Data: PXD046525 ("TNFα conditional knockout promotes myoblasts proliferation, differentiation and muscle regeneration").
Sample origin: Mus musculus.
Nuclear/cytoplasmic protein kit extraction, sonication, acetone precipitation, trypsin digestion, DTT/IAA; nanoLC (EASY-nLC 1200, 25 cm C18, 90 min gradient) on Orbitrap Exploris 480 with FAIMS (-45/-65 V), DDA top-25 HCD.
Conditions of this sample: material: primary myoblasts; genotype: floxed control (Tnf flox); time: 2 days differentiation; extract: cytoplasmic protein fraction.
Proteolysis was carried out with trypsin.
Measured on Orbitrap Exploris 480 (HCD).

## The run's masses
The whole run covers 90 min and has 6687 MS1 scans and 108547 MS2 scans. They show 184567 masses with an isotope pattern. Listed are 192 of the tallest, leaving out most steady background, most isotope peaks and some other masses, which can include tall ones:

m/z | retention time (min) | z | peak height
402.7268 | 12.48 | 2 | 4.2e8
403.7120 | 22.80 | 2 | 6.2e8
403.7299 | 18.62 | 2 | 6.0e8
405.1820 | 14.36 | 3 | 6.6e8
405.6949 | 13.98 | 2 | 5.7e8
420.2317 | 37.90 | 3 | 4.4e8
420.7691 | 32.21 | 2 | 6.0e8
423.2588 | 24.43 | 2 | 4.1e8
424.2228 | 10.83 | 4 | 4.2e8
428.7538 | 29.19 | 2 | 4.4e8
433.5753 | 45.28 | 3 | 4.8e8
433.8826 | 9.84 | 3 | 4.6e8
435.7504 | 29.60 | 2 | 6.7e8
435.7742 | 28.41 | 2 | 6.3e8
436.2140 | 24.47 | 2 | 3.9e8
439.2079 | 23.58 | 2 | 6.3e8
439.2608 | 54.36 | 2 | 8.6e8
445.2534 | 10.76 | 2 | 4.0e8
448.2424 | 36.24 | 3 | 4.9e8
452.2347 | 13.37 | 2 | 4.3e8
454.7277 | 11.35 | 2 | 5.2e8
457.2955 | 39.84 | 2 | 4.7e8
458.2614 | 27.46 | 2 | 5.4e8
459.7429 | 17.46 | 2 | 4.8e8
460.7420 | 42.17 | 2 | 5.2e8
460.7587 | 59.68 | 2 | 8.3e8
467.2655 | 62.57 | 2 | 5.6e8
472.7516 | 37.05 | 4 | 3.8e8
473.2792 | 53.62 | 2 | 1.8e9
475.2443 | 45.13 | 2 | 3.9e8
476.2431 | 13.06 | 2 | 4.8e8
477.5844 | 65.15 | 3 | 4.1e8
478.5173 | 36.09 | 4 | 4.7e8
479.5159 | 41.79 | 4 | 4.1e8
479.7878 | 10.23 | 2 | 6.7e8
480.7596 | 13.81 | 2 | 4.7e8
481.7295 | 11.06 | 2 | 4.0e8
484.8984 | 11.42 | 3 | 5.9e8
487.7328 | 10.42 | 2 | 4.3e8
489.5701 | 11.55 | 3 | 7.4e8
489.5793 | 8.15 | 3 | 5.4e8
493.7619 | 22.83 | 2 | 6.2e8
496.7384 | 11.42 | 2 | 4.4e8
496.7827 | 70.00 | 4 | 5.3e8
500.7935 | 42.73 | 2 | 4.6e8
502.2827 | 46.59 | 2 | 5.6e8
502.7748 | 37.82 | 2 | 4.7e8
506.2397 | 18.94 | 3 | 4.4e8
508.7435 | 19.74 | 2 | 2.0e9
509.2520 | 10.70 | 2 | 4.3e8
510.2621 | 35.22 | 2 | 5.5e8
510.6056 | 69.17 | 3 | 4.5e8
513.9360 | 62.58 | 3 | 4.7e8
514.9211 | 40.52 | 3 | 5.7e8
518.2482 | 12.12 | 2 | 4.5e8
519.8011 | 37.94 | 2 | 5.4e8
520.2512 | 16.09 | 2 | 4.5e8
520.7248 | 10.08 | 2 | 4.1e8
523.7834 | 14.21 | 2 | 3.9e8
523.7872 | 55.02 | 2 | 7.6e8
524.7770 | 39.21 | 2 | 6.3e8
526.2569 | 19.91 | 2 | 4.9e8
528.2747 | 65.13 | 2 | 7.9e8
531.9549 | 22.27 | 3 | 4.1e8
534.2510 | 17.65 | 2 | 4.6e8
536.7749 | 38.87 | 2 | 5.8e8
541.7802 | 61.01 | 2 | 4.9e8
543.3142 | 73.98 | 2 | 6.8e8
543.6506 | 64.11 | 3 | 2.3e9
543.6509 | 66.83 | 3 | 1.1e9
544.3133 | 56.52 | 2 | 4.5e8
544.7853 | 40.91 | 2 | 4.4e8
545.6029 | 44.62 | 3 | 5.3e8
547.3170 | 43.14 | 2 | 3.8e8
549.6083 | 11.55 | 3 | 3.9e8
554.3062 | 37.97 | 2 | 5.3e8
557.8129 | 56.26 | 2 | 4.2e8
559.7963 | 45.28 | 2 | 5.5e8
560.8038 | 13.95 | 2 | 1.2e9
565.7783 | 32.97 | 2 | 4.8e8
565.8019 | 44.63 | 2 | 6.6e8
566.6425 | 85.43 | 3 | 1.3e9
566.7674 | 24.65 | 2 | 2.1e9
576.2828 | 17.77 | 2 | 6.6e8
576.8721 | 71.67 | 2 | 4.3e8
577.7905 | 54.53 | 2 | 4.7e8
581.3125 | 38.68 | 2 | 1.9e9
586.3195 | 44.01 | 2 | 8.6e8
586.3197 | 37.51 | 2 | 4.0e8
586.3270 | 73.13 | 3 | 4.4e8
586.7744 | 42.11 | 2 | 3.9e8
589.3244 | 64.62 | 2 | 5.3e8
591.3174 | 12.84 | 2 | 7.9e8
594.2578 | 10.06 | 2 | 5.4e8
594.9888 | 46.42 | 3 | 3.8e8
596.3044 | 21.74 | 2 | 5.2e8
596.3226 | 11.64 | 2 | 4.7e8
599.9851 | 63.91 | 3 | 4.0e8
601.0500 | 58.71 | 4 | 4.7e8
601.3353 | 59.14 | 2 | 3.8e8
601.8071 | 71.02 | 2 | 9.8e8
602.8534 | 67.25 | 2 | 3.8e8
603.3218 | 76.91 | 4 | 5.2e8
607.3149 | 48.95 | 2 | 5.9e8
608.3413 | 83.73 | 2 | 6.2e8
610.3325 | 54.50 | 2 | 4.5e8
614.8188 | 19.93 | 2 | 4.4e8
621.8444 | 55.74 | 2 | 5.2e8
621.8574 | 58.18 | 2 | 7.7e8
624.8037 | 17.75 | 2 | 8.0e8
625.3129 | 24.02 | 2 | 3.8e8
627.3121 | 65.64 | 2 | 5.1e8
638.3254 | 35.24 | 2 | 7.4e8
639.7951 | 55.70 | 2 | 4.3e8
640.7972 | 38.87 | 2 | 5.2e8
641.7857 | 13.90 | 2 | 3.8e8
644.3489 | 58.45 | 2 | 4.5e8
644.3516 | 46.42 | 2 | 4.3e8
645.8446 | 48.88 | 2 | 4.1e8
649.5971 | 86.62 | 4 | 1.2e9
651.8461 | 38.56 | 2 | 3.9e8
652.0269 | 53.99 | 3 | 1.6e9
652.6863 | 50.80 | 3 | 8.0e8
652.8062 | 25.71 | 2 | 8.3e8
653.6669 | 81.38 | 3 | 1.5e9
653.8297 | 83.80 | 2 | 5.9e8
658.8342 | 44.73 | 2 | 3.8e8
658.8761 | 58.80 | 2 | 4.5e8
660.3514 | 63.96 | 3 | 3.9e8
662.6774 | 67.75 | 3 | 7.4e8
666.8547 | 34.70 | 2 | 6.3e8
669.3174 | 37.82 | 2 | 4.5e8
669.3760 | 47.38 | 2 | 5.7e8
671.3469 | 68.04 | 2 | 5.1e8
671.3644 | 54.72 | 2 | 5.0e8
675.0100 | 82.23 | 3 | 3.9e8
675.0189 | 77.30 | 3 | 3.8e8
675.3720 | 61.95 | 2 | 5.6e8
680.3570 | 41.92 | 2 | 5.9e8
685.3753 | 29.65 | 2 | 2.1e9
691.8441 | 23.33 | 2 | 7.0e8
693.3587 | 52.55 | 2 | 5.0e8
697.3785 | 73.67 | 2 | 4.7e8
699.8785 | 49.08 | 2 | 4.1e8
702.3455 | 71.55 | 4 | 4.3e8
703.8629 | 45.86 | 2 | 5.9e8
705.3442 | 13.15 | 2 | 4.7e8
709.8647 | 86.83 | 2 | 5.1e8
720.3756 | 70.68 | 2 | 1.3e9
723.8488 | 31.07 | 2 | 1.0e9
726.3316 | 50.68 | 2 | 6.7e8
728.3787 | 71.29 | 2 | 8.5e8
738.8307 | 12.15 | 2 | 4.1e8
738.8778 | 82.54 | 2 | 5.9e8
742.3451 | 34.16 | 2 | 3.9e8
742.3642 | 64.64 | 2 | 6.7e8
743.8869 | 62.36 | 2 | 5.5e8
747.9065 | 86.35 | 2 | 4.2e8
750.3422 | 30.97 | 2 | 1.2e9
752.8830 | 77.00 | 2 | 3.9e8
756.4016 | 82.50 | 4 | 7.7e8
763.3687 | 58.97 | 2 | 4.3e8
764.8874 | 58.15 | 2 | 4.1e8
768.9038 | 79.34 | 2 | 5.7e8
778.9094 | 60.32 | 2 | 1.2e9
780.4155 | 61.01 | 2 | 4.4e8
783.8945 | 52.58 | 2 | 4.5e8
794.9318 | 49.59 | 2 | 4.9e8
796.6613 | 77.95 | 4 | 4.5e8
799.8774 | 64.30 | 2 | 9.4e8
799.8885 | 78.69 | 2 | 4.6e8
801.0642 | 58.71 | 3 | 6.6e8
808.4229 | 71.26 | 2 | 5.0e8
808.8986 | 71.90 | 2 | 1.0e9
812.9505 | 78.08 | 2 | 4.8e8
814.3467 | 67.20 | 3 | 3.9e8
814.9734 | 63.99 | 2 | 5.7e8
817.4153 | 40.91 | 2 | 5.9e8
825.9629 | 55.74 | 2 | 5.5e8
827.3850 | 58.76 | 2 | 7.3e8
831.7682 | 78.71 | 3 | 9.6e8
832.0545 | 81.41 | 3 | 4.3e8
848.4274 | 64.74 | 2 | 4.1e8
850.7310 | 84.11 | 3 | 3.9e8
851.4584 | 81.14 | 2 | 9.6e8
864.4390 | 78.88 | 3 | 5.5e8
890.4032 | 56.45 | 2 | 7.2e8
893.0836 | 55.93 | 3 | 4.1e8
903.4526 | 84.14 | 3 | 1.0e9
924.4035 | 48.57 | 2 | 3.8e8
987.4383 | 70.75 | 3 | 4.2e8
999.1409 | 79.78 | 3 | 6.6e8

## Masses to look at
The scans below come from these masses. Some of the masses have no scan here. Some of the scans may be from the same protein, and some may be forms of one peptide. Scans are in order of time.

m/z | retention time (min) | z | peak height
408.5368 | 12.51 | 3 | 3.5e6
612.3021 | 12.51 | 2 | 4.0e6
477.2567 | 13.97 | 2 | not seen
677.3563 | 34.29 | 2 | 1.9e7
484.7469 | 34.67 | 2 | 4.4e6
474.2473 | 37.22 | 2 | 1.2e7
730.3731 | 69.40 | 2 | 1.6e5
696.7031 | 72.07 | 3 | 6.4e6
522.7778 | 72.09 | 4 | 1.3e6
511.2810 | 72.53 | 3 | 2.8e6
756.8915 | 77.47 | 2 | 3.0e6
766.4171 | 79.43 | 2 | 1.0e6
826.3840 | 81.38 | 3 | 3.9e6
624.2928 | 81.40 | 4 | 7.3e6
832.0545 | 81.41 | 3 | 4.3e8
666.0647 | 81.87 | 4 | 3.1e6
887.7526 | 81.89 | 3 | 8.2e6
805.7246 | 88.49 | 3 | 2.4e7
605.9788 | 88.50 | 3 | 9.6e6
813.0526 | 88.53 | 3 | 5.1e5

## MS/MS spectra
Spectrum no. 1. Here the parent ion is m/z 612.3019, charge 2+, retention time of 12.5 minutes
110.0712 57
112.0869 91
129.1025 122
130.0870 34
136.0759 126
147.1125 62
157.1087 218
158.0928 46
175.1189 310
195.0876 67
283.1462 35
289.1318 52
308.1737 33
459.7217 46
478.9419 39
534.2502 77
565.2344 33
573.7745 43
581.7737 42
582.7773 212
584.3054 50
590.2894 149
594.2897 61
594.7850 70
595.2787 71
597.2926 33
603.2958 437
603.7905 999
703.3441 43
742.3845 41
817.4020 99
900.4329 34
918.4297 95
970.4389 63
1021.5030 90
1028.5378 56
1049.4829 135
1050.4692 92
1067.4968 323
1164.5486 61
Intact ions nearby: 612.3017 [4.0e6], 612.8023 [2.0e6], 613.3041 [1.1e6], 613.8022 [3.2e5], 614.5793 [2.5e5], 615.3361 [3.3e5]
Candidate: RPGSGFTNTMR
Confidence in the match: confident, 99%
Source protein: Pyruvate kinase PKM (Pkm, P52480)
Peak assignments:
112.0869 → imm R-NH3
157.1087 → y1-H2O+
158.0928 → y1-NH3+
175.1189 → y1+
289.1318 → y2-NH3+
459.7217 → b9++
534.2502 → y10++
584.3054 → b6-H2O+
603.2958 → p-H2O++
603.7905 → p-NH3++
703.3441 → b7+
817.4020 → b8+
900.4329 → b9-H2O+
918.4297 → b9+
970.4389 → y9+
1049.4829 → b10+
1050.4692 → y10-NH3+
1067.4968 → y10+

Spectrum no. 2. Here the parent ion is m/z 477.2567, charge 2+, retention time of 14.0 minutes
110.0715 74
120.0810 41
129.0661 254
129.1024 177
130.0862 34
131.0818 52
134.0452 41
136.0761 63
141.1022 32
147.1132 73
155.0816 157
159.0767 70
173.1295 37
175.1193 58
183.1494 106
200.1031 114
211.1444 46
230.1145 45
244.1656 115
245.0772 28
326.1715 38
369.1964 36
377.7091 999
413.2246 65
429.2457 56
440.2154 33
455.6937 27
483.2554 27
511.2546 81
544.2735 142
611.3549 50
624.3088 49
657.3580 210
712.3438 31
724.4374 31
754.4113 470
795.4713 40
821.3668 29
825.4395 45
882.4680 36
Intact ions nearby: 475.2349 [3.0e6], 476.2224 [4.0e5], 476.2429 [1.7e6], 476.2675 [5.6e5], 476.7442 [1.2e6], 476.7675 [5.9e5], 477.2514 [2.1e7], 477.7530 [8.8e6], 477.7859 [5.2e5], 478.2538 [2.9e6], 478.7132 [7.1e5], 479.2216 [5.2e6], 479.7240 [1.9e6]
Candidate: AGAPLDNAPK
Confidence in the match: confident, 99%
Source protein: Large ribosomal subunit protein bL12m (Mrpl12, Q9DB15)
Peak assignments:
129.0661 → b2+
129.1024 → y1-H2O+
130.0862 → y1-NH3+
147.1132 → y1+
183.1494 → int(PL-CO)
200.1031 → b3+
211.1444 → int(PL)
244.1656 → y2+
326.1715 → int(PLD)
369.1964 → y7-NH3++
377.7091 → y7++
413.2246 → y8++
429.2457 → y4+
440.2154 → int(PLDN)
511.2546 → int(PLDNA)
544.2735 → y5+
657.3580 → y6+
754.4113 → y7+
825.4395 → y8+
882.4680 → y9+

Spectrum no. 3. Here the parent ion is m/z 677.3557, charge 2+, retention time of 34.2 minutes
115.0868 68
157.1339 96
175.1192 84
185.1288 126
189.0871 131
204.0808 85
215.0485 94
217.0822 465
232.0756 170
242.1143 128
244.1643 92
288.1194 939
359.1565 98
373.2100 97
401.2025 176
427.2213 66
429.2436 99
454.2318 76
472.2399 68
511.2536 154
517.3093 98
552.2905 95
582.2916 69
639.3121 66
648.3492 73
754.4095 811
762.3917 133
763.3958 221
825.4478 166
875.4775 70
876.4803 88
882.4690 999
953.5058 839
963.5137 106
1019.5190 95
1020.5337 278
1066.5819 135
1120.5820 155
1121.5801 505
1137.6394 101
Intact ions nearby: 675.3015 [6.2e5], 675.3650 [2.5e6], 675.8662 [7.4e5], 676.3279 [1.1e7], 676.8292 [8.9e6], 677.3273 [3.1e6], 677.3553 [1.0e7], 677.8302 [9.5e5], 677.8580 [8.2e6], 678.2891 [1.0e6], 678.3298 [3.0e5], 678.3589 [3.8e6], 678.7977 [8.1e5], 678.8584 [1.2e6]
Against scan 2, this peptide measures about 400.20 Da heavier. The peaks in common include scan 2's y2+, y4+, y7+, y8+ and y9+.
Candidate: SEALAGAPLDNAPK
Confidence in the match: confident, 99%
Source protein: Large ribosomal subunit protein bL12m (Mrpl12, Q9DB15)
Peak assignments:
157.1339 → int(AL-CO)
185.1288 → int(AL)
189.0871 → a2+
217.0822 → b2+
244.1643 → y2+
288.1194 → b3+
373.2100 → a4+
401.2025 → b4+
429.2436 → y4+
454.2318 → b5-H2O+
472.2399 → b5+
511.2536 → b6-H2O+
582.2916 → b7-H2O+
754.4095 → y7+
825.4478 → y8+
882.4690 → y9+
953.5058 → y10+
1066.5819 → y11+
Probably mixed in: AC[Carbamidomethyl]TGSLNMTLQR [z=2] - y1+ 175.1192, b2+ 232.0756, y4+ 517.3093, y5+ 648.3492, y6+ 762.3917, y7+ 875.4775, y10+ 1120.5820

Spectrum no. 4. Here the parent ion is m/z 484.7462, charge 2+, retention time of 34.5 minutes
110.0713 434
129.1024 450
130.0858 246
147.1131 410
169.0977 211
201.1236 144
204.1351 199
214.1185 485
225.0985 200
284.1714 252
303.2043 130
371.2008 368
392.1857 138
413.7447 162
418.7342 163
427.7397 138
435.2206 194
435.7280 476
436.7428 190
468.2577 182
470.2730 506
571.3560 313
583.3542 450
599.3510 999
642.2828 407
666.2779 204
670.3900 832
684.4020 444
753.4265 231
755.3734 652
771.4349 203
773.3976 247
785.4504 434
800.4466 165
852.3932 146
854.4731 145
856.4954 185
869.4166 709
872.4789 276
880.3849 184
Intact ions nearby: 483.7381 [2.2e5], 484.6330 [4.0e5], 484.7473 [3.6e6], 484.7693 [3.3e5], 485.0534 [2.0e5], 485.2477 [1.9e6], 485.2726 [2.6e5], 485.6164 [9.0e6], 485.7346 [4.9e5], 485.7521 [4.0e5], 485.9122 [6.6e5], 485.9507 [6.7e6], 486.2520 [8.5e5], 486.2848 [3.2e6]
Candidate: VNLAMDVGK plus a sodium ion in place of a proton (+21.982 Da), site not determined
Confidence in the match: probable, 90%
Source protein: Pyruvate kinase PKM (Pkm, P52480)
Peak assignments:
129.1024 → y1-H2O+
130.0858 → y1-NH3+
147.1131 → y1+
204.1351 → y2+
214.1185 → b2+
303.2043 → y3+
642.2828 → y6+
666.2779 → b6+
755.3734 → y7+
852.3932 → y8-NH3+
869.4166 → y8+

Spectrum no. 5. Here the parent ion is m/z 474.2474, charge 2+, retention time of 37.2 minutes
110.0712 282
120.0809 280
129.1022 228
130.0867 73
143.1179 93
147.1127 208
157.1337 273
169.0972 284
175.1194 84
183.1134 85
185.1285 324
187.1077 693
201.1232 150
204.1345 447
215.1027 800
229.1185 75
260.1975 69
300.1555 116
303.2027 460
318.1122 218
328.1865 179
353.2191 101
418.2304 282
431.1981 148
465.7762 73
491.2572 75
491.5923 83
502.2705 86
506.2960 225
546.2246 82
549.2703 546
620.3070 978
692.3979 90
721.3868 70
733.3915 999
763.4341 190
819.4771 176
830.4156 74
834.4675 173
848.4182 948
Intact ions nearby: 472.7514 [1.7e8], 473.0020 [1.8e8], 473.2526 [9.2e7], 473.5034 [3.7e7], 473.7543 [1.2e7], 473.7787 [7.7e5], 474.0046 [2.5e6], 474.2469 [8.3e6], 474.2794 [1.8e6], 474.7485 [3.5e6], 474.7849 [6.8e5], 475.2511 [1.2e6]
Compared with scan 4, this peptide measures about 21.00 Da lighter. Recurring here: scan 4's y1+, y2+ and y3+. Shifted by that mass: scan 4's y8+ to 848.4182.
Candidate: VN[Deamidated]LAMDVGK
Confidence in the match: confident, 99%
Source protein: Pyruvate kinase PKM (Pkm, P52480)
Peak assignments:
129.1022 → y1-H2O+
130.0867 → y1-NH3+
147.1127 → y1+
157.1337 → int(LA-CO)
185.1285 → int(LA)
187.1077 → a2+
201.1232 → int(N[Deamidated]L-CO)
204.1345 → y2+
215.1027 → b2+
229.1185 → int(N[Deamidated]L)
300.1555 → int(N[Deamidated]LA)
303.2027 → y3+
318.1122 → int(AMD)
328.1865 → b3+
418.2304 → y4+
431.1981 → int(N[Deamidated]LAM)
549.2703 → y5+
620.3070 → y6+
733.3915 → y7+
830.4156 → y8-H2O+
848.4182 → y8+

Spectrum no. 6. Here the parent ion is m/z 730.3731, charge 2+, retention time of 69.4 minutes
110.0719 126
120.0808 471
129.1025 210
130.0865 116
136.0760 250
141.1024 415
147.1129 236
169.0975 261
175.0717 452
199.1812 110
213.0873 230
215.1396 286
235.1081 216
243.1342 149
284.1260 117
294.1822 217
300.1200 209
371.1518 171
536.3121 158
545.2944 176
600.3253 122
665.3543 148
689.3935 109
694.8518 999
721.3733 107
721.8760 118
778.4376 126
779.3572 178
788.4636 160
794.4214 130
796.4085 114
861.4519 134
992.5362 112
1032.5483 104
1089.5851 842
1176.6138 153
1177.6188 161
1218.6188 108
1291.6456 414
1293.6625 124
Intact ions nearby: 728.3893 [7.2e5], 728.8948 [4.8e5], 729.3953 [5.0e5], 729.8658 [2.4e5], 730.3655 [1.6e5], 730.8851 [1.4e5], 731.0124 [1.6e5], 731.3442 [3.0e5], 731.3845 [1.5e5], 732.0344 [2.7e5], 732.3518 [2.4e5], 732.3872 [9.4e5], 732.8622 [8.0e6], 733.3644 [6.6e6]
Candidate: APN[Deamidated]SPDVLEIEFK
Confidence in the match: confident, 99%
Source protein: Argininosuccinate synthase (Ass1, P16460)
Peak assignments:
120.0808 → imm F
129.1025 → y1-H2O+
130.0865 → y1-NH3+
141.1024 → a2+
147.1129 → y1+
169.0975 → b2+
213.0873 → int(PN[Deamidated])
215.1396 → int(LE-CO)
243.1342 → int(LE)
284.1260 → b3+
294.1822 → y2+
300.1200 → int(PN[Deamidated]S)
371.1518 → b4+
536.3121 → y4+
545.2944 → y9++
665.3543 → y5+
694.8518 → y12++
721.3733 → p-H2O++
721.8760 → p-H2O++ isotope
778.4376 → y6+
992.5362 → y8+
1089.5851 → y9+
1176.6138 → y10+
1177.6188 → y10+ isotope
1291.6456 → y11+

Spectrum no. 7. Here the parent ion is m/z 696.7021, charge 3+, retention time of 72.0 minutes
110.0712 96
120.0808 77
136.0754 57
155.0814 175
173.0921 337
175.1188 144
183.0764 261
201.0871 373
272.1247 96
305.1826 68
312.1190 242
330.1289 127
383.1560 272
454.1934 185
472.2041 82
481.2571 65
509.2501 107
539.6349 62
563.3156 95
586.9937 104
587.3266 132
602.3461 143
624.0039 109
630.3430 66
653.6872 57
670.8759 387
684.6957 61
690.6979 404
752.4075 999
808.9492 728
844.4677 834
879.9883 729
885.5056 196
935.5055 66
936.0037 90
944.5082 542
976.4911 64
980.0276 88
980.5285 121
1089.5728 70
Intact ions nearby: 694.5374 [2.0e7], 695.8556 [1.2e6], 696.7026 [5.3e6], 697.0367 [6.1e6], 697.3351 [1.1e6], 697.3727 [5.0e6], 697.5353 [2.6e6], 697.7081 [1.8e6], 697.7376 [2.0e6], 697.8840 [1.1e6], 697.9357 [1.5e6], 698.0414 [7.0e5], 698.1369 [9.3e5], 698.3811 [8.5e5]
Candidate: EAEAAIYHLQLFEELRR
Confidence in the match: confident, 99%
Source protein: Pyruvate kinase PKM (Pkm, P52480)
Peak assignments:
110.0712 → imm H
120.0808 → imm F
136.0754 → imm Y
173.0921 → a2+
175.1188 → y1+
183.0764 → b2-H2O+
201.0871 → b2+
272.1247 → int(AEA)
312.1190 → b3-H2O+
330.1289 → b3+
383.1560 → b4-H2O+
454.1934 → b5-H2O+
472.2041 → b5+
586.9937 → y14+++
587.3266 → y14+++ isotope
602.3461 → y9++
653.6872 → y16+++
670.8759 → y10++
690.6979 → p-H2O+++
752.4075 → y11++
808.9492 → y12++
844.4677 → y13++
879.9883 → y14++
935.5055 → y15-H2O++
936.0037 → y15-H2O++ isotope
944.5082 → y15++
980.0276 → y16++
980.5285 → y16++ isotope

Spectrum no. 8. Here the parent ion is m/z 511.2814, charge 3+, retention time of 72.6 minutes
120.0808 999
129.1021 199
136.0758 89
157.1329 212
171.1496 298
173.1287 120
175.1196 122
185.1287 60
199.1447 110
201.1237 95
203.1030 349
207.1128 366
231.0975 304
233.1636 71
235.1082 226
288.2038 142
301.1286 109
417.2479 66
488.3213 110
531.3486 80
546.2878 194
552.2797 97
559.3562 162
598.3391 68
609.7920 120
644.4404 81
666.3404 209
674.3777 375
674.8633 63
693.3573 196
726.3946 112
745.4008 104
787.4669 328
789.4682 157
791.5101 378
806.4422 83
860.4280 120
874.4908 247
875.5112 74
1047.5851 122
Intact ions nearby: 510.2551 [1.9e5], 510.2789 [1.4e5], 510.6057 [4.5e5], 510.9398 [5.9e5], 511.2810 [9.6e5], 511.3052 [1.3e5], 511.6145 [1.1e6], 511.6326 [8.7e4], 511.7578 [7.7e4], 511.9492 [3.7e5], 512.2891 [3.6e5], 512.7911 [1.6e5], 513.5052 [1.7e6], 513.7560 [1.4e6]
Candidate: AIYHLQLFEELR
Confidence in the match: confident, 99%
Source protein: Pyruvate kinase PKM (Pkm, P52480)
Peak assignments:
120.0808 → imm F
136.0758 → imm Y
157.1329 → a2+
175.1196 → y1+
185.1287 → b2+
288.2038 → y2+
417.2479 → y3+
546.2878 → y4+
598.3391 → b5+
693.3573 → y5+
726.3946 → b6+
806.4422 → y6+
1047.5851 → y8+

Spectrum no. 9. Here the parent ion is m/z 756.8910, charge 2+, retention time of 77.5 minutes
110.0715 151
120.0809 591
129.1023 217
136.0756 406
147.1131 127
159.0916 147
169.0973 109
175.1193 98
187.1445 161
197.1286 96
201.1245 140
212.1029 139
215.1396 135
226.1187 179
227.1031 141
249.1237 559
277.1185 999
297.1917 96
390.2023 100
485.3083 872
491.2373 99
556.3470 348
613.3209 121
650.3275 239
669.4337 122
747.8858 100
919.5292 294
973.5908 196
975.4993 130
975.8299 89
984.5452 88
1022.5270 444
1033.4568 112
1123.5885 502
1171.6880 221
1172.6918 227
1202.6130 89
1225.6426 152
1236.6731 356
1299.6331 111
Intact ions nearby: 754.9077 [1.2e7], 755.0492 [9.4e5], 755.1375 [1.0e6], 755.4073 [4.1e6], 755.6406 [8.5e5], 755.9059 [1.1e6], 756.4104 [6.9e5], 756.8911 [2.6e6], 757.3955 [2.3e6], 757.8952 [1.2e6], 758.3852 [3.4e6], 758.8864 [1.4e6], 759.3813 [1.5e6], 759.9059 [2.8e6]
Candidate: FELTCYSLAPQIK
Confidence in the match: confident, 99%
Source protein: Argininosuccinate synthase (Ass1, P16460)
Peak assignments:
120.0809 → imm F
129.1023 → y1-H2O+
136.0756 → imm Y
147.1131 → y1+
169.0973 → int(AP)
187.1445 → int(LT-CO)
197.1286 → int(LT-H2O)
201.1245 → int(SL)
215.1396 → int(LT)
226.1187 → int(PQ)
249.1237 → a2+
277.1185 → b2+
390.2023 → b3+
485.3083 → y4+
556.3470 → y5+
669.4337 → y6+
747.8858 → p-H2O++
919.5292 → y8+
1022.5270 → y9+
1123.5885 → y10+
1236.6731 → y11+

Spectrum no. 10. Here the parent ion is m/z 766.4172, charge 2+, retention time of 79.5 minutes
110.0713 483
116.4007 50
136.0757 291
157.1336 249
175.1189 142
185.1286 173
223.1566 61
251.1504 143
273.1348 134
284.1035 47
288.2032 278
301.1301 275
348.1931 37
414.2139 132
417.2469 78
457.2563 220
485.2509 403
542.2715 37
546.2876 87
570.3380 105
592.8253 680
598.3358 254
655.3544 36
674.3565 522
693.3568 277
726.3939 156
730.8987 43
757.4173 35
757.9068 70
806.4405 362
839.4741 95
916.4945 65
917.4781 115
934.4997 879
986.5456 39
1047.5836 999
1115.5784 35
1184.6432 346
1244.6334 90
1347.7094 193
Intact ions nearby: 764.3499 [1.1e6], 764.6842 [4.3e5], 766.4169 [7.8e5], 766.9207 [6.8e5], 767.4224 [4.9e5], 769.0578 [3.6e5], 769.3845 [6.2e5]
Same neutral mass as scan 8, in a different charge state, but 7 min later. The peaks in common include that scan's b6+, y1+, y2+, y3+, y4+, y5+, y6+ and y8+.
Candidate: AIYHLQLFEELR
Confidence in the match: confident, 99%
Source protein: Pyruvate kinase PKM (Pkm, P52480)
Peak assignments:
110.0713 → imm H
136.0757 → imm Y
157.1336 → a2+
175.1189 → y1+
185.1286 → b2+
223.1566 → int(HL-CO)
251.1504 → int(HL)
273.1348 → int(YH-CO)
288.2032 → y2+
301.1301 → int(YH)
348.1931 → b3+
414.2139 → int(IYH)
417.2469 → y3+
457.2563 → a4+
485.2509 → b4+
542.2715 → int(YHLQ)
546.2876 → y4+
570.3380 → a5+
592.8253 → y9++
598.3358 → b5+
674.3565 → y10++
693.3568 → y5+
726.3939 → b6+
730.8987 → y11++
757.4173 → p-H2O++
757.9068 → p-NH3++
806.4405 → y6+
839.4741 → b7+
916.4945 → y7-H2O+
917.4781 → y7-NH3+
934.4997 → y7+
986.5456 → b8+
1047.5836 → y8+
1184.6432 → y9+
1244.6334 → b10+
1347.7094 → y10+

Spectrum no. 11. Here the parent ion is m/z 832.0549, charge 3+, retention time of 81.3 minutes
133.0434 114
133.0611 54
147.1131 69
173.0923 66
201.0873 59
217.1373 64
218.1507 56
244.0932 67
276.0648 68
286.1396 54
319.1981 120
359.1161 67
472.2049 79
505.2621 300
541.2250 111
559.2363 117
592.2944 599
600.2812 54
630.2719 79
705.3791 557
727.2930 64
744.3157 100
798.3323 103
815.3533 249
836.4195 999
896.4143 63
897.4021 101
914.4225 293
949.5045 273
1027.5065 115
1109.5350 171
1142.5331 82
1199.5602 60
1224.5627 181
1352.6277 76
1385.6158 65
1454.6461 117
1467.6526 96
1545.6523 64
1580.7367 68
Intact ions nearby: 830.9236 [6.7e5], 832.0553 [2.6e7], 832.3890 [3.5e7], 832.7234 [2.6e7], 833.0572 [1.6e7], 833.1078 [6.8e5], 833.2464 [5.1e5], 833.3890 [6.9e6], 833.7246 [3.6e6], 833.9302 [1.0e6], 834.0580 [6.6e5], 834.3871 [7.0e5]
Candidate: AEGSDVANAVLDGADC[Carbamidomethyl]IMLSGETAK
Confidence in the match: confident, 99%
Source protein: Pyruvate kinase PKM (Pkm, P52480)
Peak assignments:
133.0434 → imm C(cam)
147.1131 → y1+
173.0923 → a2+
201.0873 → b2+
218.1507 → y2+
244.0932 → int(DGA)
276.0648 → int(DC[Carbamidomethyl])
286.1396 → int(DVA)
319.1981 → y3+
505.2621 → y5+
541.2250 → b6-H2O+
559.2363 → b6+
592.2944 → y6+
630.2719 → b7+
705.3791 → y7+
727.2930 → b8-NH3+
744.3157 → b8+
798.3323 → b9-NH3+
815.3533 → b9+
836.4195 → y8+
896.4143 → b10-H2O+
897.4021 → b10-NH3+
914.4225 → b10+
949.5045 → y9+
1027.5065 → b11+
1109.5350 → y10+
1142.5331 → b12+
1199.5602 → b13+
1224.5627 → y11+
1352.6277 → y13+
1385.6158 → b15+
1467.6526 → y14+
1545.6523 → b16+
1580.7367 → y15+

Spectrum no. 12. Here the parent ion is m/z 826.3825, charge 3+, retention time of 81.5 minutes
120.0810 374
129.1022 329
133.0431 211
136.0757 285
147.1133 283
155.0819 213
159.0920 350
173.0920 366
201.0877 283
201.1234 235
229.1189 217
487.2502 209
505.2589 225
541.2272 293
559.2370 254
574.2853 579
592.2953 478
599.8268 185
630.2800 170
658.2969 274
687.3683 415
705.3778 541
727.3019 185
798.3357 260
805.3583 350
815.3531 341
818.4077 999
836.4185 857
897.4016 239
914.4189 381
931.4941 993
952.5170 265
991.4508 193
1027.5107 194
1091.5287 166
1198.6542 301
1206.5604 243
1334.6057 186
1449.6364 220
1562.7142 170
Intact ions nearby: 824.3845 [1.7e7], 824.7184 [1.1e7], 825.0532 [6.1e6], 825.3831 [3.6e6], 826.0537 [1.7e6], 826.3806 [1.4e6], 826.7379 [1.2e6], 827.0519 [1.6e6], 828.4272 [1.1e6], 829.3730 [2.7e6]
Candidate: unidentified

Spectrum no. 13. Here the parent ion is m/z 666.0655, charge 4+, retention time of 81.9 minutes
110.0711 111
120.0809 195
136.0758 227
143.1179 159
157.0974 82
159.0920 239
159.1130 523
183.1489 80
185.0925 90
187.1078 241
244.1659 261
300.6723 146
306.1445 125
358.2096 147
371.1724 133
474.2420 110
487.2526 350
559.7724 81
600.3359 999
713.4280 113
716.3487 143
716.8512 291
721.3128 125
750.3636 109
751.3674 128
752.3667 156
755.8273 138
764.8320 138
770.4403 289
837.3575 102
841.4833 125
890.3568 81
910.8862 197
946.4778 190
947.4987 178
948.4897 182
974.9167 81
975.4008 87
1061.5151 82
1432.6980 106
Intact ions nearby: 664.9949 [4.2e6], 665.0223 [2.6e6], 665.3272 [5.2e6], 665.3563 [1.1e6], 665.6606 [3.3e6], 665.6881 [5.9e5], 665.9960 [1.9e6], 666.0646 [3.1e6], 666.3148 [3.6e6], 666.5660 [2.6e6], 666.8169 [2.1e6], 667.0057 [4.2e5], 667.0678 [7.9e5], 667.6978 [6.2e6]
Candidate: SPWSMDENLMHISYEAGILENPK
Confidence in the match: confident, 99%
Source protein: Argininosuccinate synthase (Ass1, P16460)
Peak assignments:
110.0711 → imm H
136.0758 → imm Y
157.0974 → a2+
159.0920 → imm W
185.0925 → b2+
244.1659 → y2+
300.6723 → y5++
358.2096 → y3+
371.1724 → b3+
487.2526 → y4+
600.3359 → y5+
713.4280 → y6+
721.3128 → b12++
755.8273 → b13-H2O++
764.8320 → b13++
770.4403 → y7+
837.3575 → b14-H2O++
841.4833 → y8+
910.8862 → b15++
974.9167 → b17++

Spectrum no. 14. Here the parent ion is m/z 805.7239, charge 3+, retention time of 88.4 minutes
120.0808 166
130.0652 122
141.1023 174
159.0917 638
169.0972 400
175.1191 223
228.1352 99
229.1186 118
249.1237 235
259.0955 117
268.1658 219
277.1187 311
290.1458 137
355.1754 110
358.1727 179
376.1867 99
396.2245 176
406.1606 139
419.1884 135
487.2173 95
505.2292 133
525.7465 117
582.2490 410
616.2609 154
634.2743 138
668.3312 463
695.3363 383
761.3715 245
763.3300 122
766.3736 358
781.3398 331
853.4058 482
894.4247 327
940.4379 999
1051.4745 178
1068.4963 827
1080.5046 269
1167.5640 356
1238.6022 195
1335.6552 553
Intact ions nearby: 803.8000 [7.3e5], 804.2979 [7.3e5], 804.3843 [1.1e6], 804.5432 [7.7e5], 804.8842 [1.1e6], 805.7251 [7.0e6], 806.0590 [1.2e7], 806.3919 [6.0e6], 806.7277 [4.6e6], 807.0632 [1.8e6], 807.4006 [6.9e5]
Candidate: EFVEEFIWPAVQSSALYEDR
Confidence in the match: confident, 99%
Source protein: Argininosuccinate synthase (Ass1, P16460)
Peak assignments:
120.0808 → imm F
141.1023 → int(PA-CO)
159.0917 → imm W
169.0972 → int(PA)
175.1191 → y1+
228.1352 → int(VQ)
229.1186 → int(VE)
249.1237 → a2+
268.1658 → int(PAV)
277.1187 → b2+
290.1458 → y2+
355.1754 → int(WPA)
358.1727 → b3-H2O+
376.1867 → b3+
396.2245 → int(PAVQ)
406.1606 → int(EEF)
419.1884 → y3+
487.2173 → b4-H2O+
505.2292 → b4+
525.7465 → y9-H2O++
582.2490 → y4+
616.2609 → b5-H2O+
634.2743 → b5+
668.3312 → y12++
695.3363 → y5+
761.3715 → y13++
763.3300 → b6-H2O+
766.3736 → y6+
781.3398 → b6+
853.4058 → y7+
894.4247 → b7+
940.4379 → y8+
1051.4745 → y9-NH3+
1068.4963 → y9+
1080.5046 → b8+
1167.5640 → y10+
1238.6022 → y11+
1335.6552 → y12+

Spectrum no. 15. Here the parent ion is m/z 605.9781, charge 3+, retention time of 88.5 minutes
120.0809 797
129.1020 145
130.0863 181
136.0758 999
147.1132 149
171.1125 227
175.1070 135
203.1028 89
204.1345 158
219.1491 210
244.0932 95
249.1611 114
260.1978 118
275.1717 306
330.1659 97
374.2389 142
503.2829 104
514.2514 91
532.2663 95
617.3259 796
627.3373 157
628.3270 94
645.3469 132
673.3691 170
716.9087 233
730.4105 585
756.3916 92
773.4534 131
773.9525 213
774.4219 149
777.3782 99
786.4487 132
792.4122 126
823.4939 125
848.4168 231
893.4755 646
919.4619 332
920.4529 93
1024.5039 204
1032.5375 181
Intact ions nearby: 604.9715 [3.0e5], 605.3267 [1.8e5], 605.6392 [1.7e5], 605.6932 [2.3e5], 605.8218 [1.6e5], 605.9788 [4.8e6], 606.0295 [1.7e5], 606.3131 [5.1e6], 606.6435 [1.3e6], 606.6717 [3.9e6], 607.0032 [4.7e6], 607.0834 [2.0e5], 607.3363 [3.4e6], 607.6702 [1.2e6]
Candidate: TTSLELFMYLNEVAGK
Confidence in the match: confident, 99%
Source protein: Argininosuccinate synthase (Ass1, P16460)
Peak assignments:
120.0809 → imm F
129.1020 → y1-H2O+
130.0863 → y1-NH3+
136.0758 → imm Y
147.1132 → y1+
171.1125 → int(VA)
175.1070 → a2+
203.1028 → b2+
204.1345 → y2+
244.0932 → int(NE)
275.1717 → y3+
330.1659 → int(SLE)
374.2389 → y4+
503.2829 → y5+
514.2514 → b5-H2O+
532.2663 → b5+
617.3259 → y6+
627.3373 → b6-H2O+
645.3469 → b6+
730.4105 → y7+
792.4122 → b7+
893.4755 → y8+
Probably mixed in: FVGGIAQIIAAQEEMLK [z=3] - y2+ 260.1978, b7+ 673.3691, y6+ 777.3782, b8+ 786.4487, y7+ 848.4168, y8+ 919.4619, y9+ 1032.5375

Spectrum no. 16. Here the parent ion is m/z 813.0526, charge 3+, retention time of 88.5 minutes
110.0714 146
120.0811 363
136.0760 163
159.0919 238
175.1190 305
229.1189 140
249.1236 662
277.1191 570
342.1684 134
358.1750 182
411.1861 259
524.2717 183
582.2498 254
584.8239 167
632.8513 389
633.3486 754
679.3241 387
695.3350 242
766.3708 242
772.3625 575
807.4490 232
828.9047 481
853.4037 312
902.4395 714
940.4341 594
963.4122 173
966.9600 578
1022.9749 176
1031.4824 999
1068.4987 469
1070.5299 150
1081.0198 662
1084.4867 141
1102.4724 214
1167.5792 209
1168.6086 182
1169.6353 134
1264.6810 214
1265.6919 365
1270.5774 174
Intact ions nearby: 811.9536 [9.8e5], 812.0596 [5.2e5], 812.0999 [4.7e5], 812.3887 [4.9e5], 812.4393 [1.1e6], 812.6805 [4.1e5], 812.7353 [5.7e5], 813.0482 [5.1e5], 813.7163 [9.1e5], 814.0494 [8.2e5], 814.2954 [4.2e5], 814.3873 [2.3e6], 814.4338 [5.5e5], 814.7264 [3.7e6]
Candidate: unidentified

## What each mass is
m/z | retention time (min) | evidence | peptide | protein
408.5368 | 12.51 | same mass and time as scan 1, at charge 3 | RPGSGFTNTMR | Pkm
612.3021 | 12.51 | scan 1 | RPGSGFTNTMR | Pkm
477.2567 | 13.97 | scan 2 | AGAPLDNAPK | Mrpl12
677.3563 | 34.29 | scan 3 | SEALAGAPLDNAPK | Mrpl12
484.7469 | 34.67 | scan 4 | VNLAMDVGK + a sodium ion in place of a proton (+21.982 Da) (site open) | Pkm
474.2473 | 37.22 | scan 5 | VN[Deamidated]LAMDVGK | Pkm
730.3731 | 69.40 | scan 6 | APN[Deamidated]SPDVLEIEFK | Ass1
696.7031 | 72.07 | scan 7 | EAEAAIYHLQLFEELRR | Pkm
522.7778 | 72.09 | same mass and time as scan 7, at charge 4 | EAEAAIYHLQLFEELRR | Pkm
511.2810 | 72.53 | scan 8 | AIYHLQLFEELR | Pkm
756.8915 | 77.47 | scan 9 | FELTCYSLAPQIK | Ass1
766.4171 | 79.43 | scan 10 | AIYHLQLFEELR | Pkm
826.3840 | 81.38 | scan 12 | unlabelled | -
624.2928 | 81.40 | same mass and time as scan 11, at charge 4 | AEGSDVANAVLDGADC[Carbamidomethyl]IMLSGETAK | Pkm
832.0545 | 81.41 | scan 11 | AEGSDVANAVLDGADC[Carbamidomethyl]IMLSGETAK | Pkm
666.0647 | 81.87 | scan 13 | SPWSMDENLMHISYEAGILENPK | Ass1
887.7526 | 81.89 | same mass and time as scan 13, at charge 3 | SPWSMDENLMHISYEAGILENPK | Ass1
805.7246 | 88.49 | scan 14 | EFVEEFIWPAVQSSALYEDR | Ass1
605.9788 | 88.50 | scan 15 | TTSLELFMYLNEVAGK | Ass1
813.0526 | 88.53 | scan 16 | unlabelled | -

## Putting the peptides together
- Scans 1, 4, 5, 7, 8, 10 and 11: 5 peptides of Pyruvate kinase PKM (Pkm, P52480). These scans cover residues 343-367, 384-400, 490-498 and 516-526 of its 531 residues.
- Scans 2 and 3: 2 peptides of Large ribosomal subunit protein bL12m (Mrpl12, Q9DB15). These scans cover residues 46-59 of its 201 residues.
- Scans 6, 9, 13, 14 and 15: 5 peptides of Argininosuccinate synthase (Ass1, P16460). These scans cover residues 67-86, 128-140, 177-199, 216-228 and 245-260 of its 412 residues.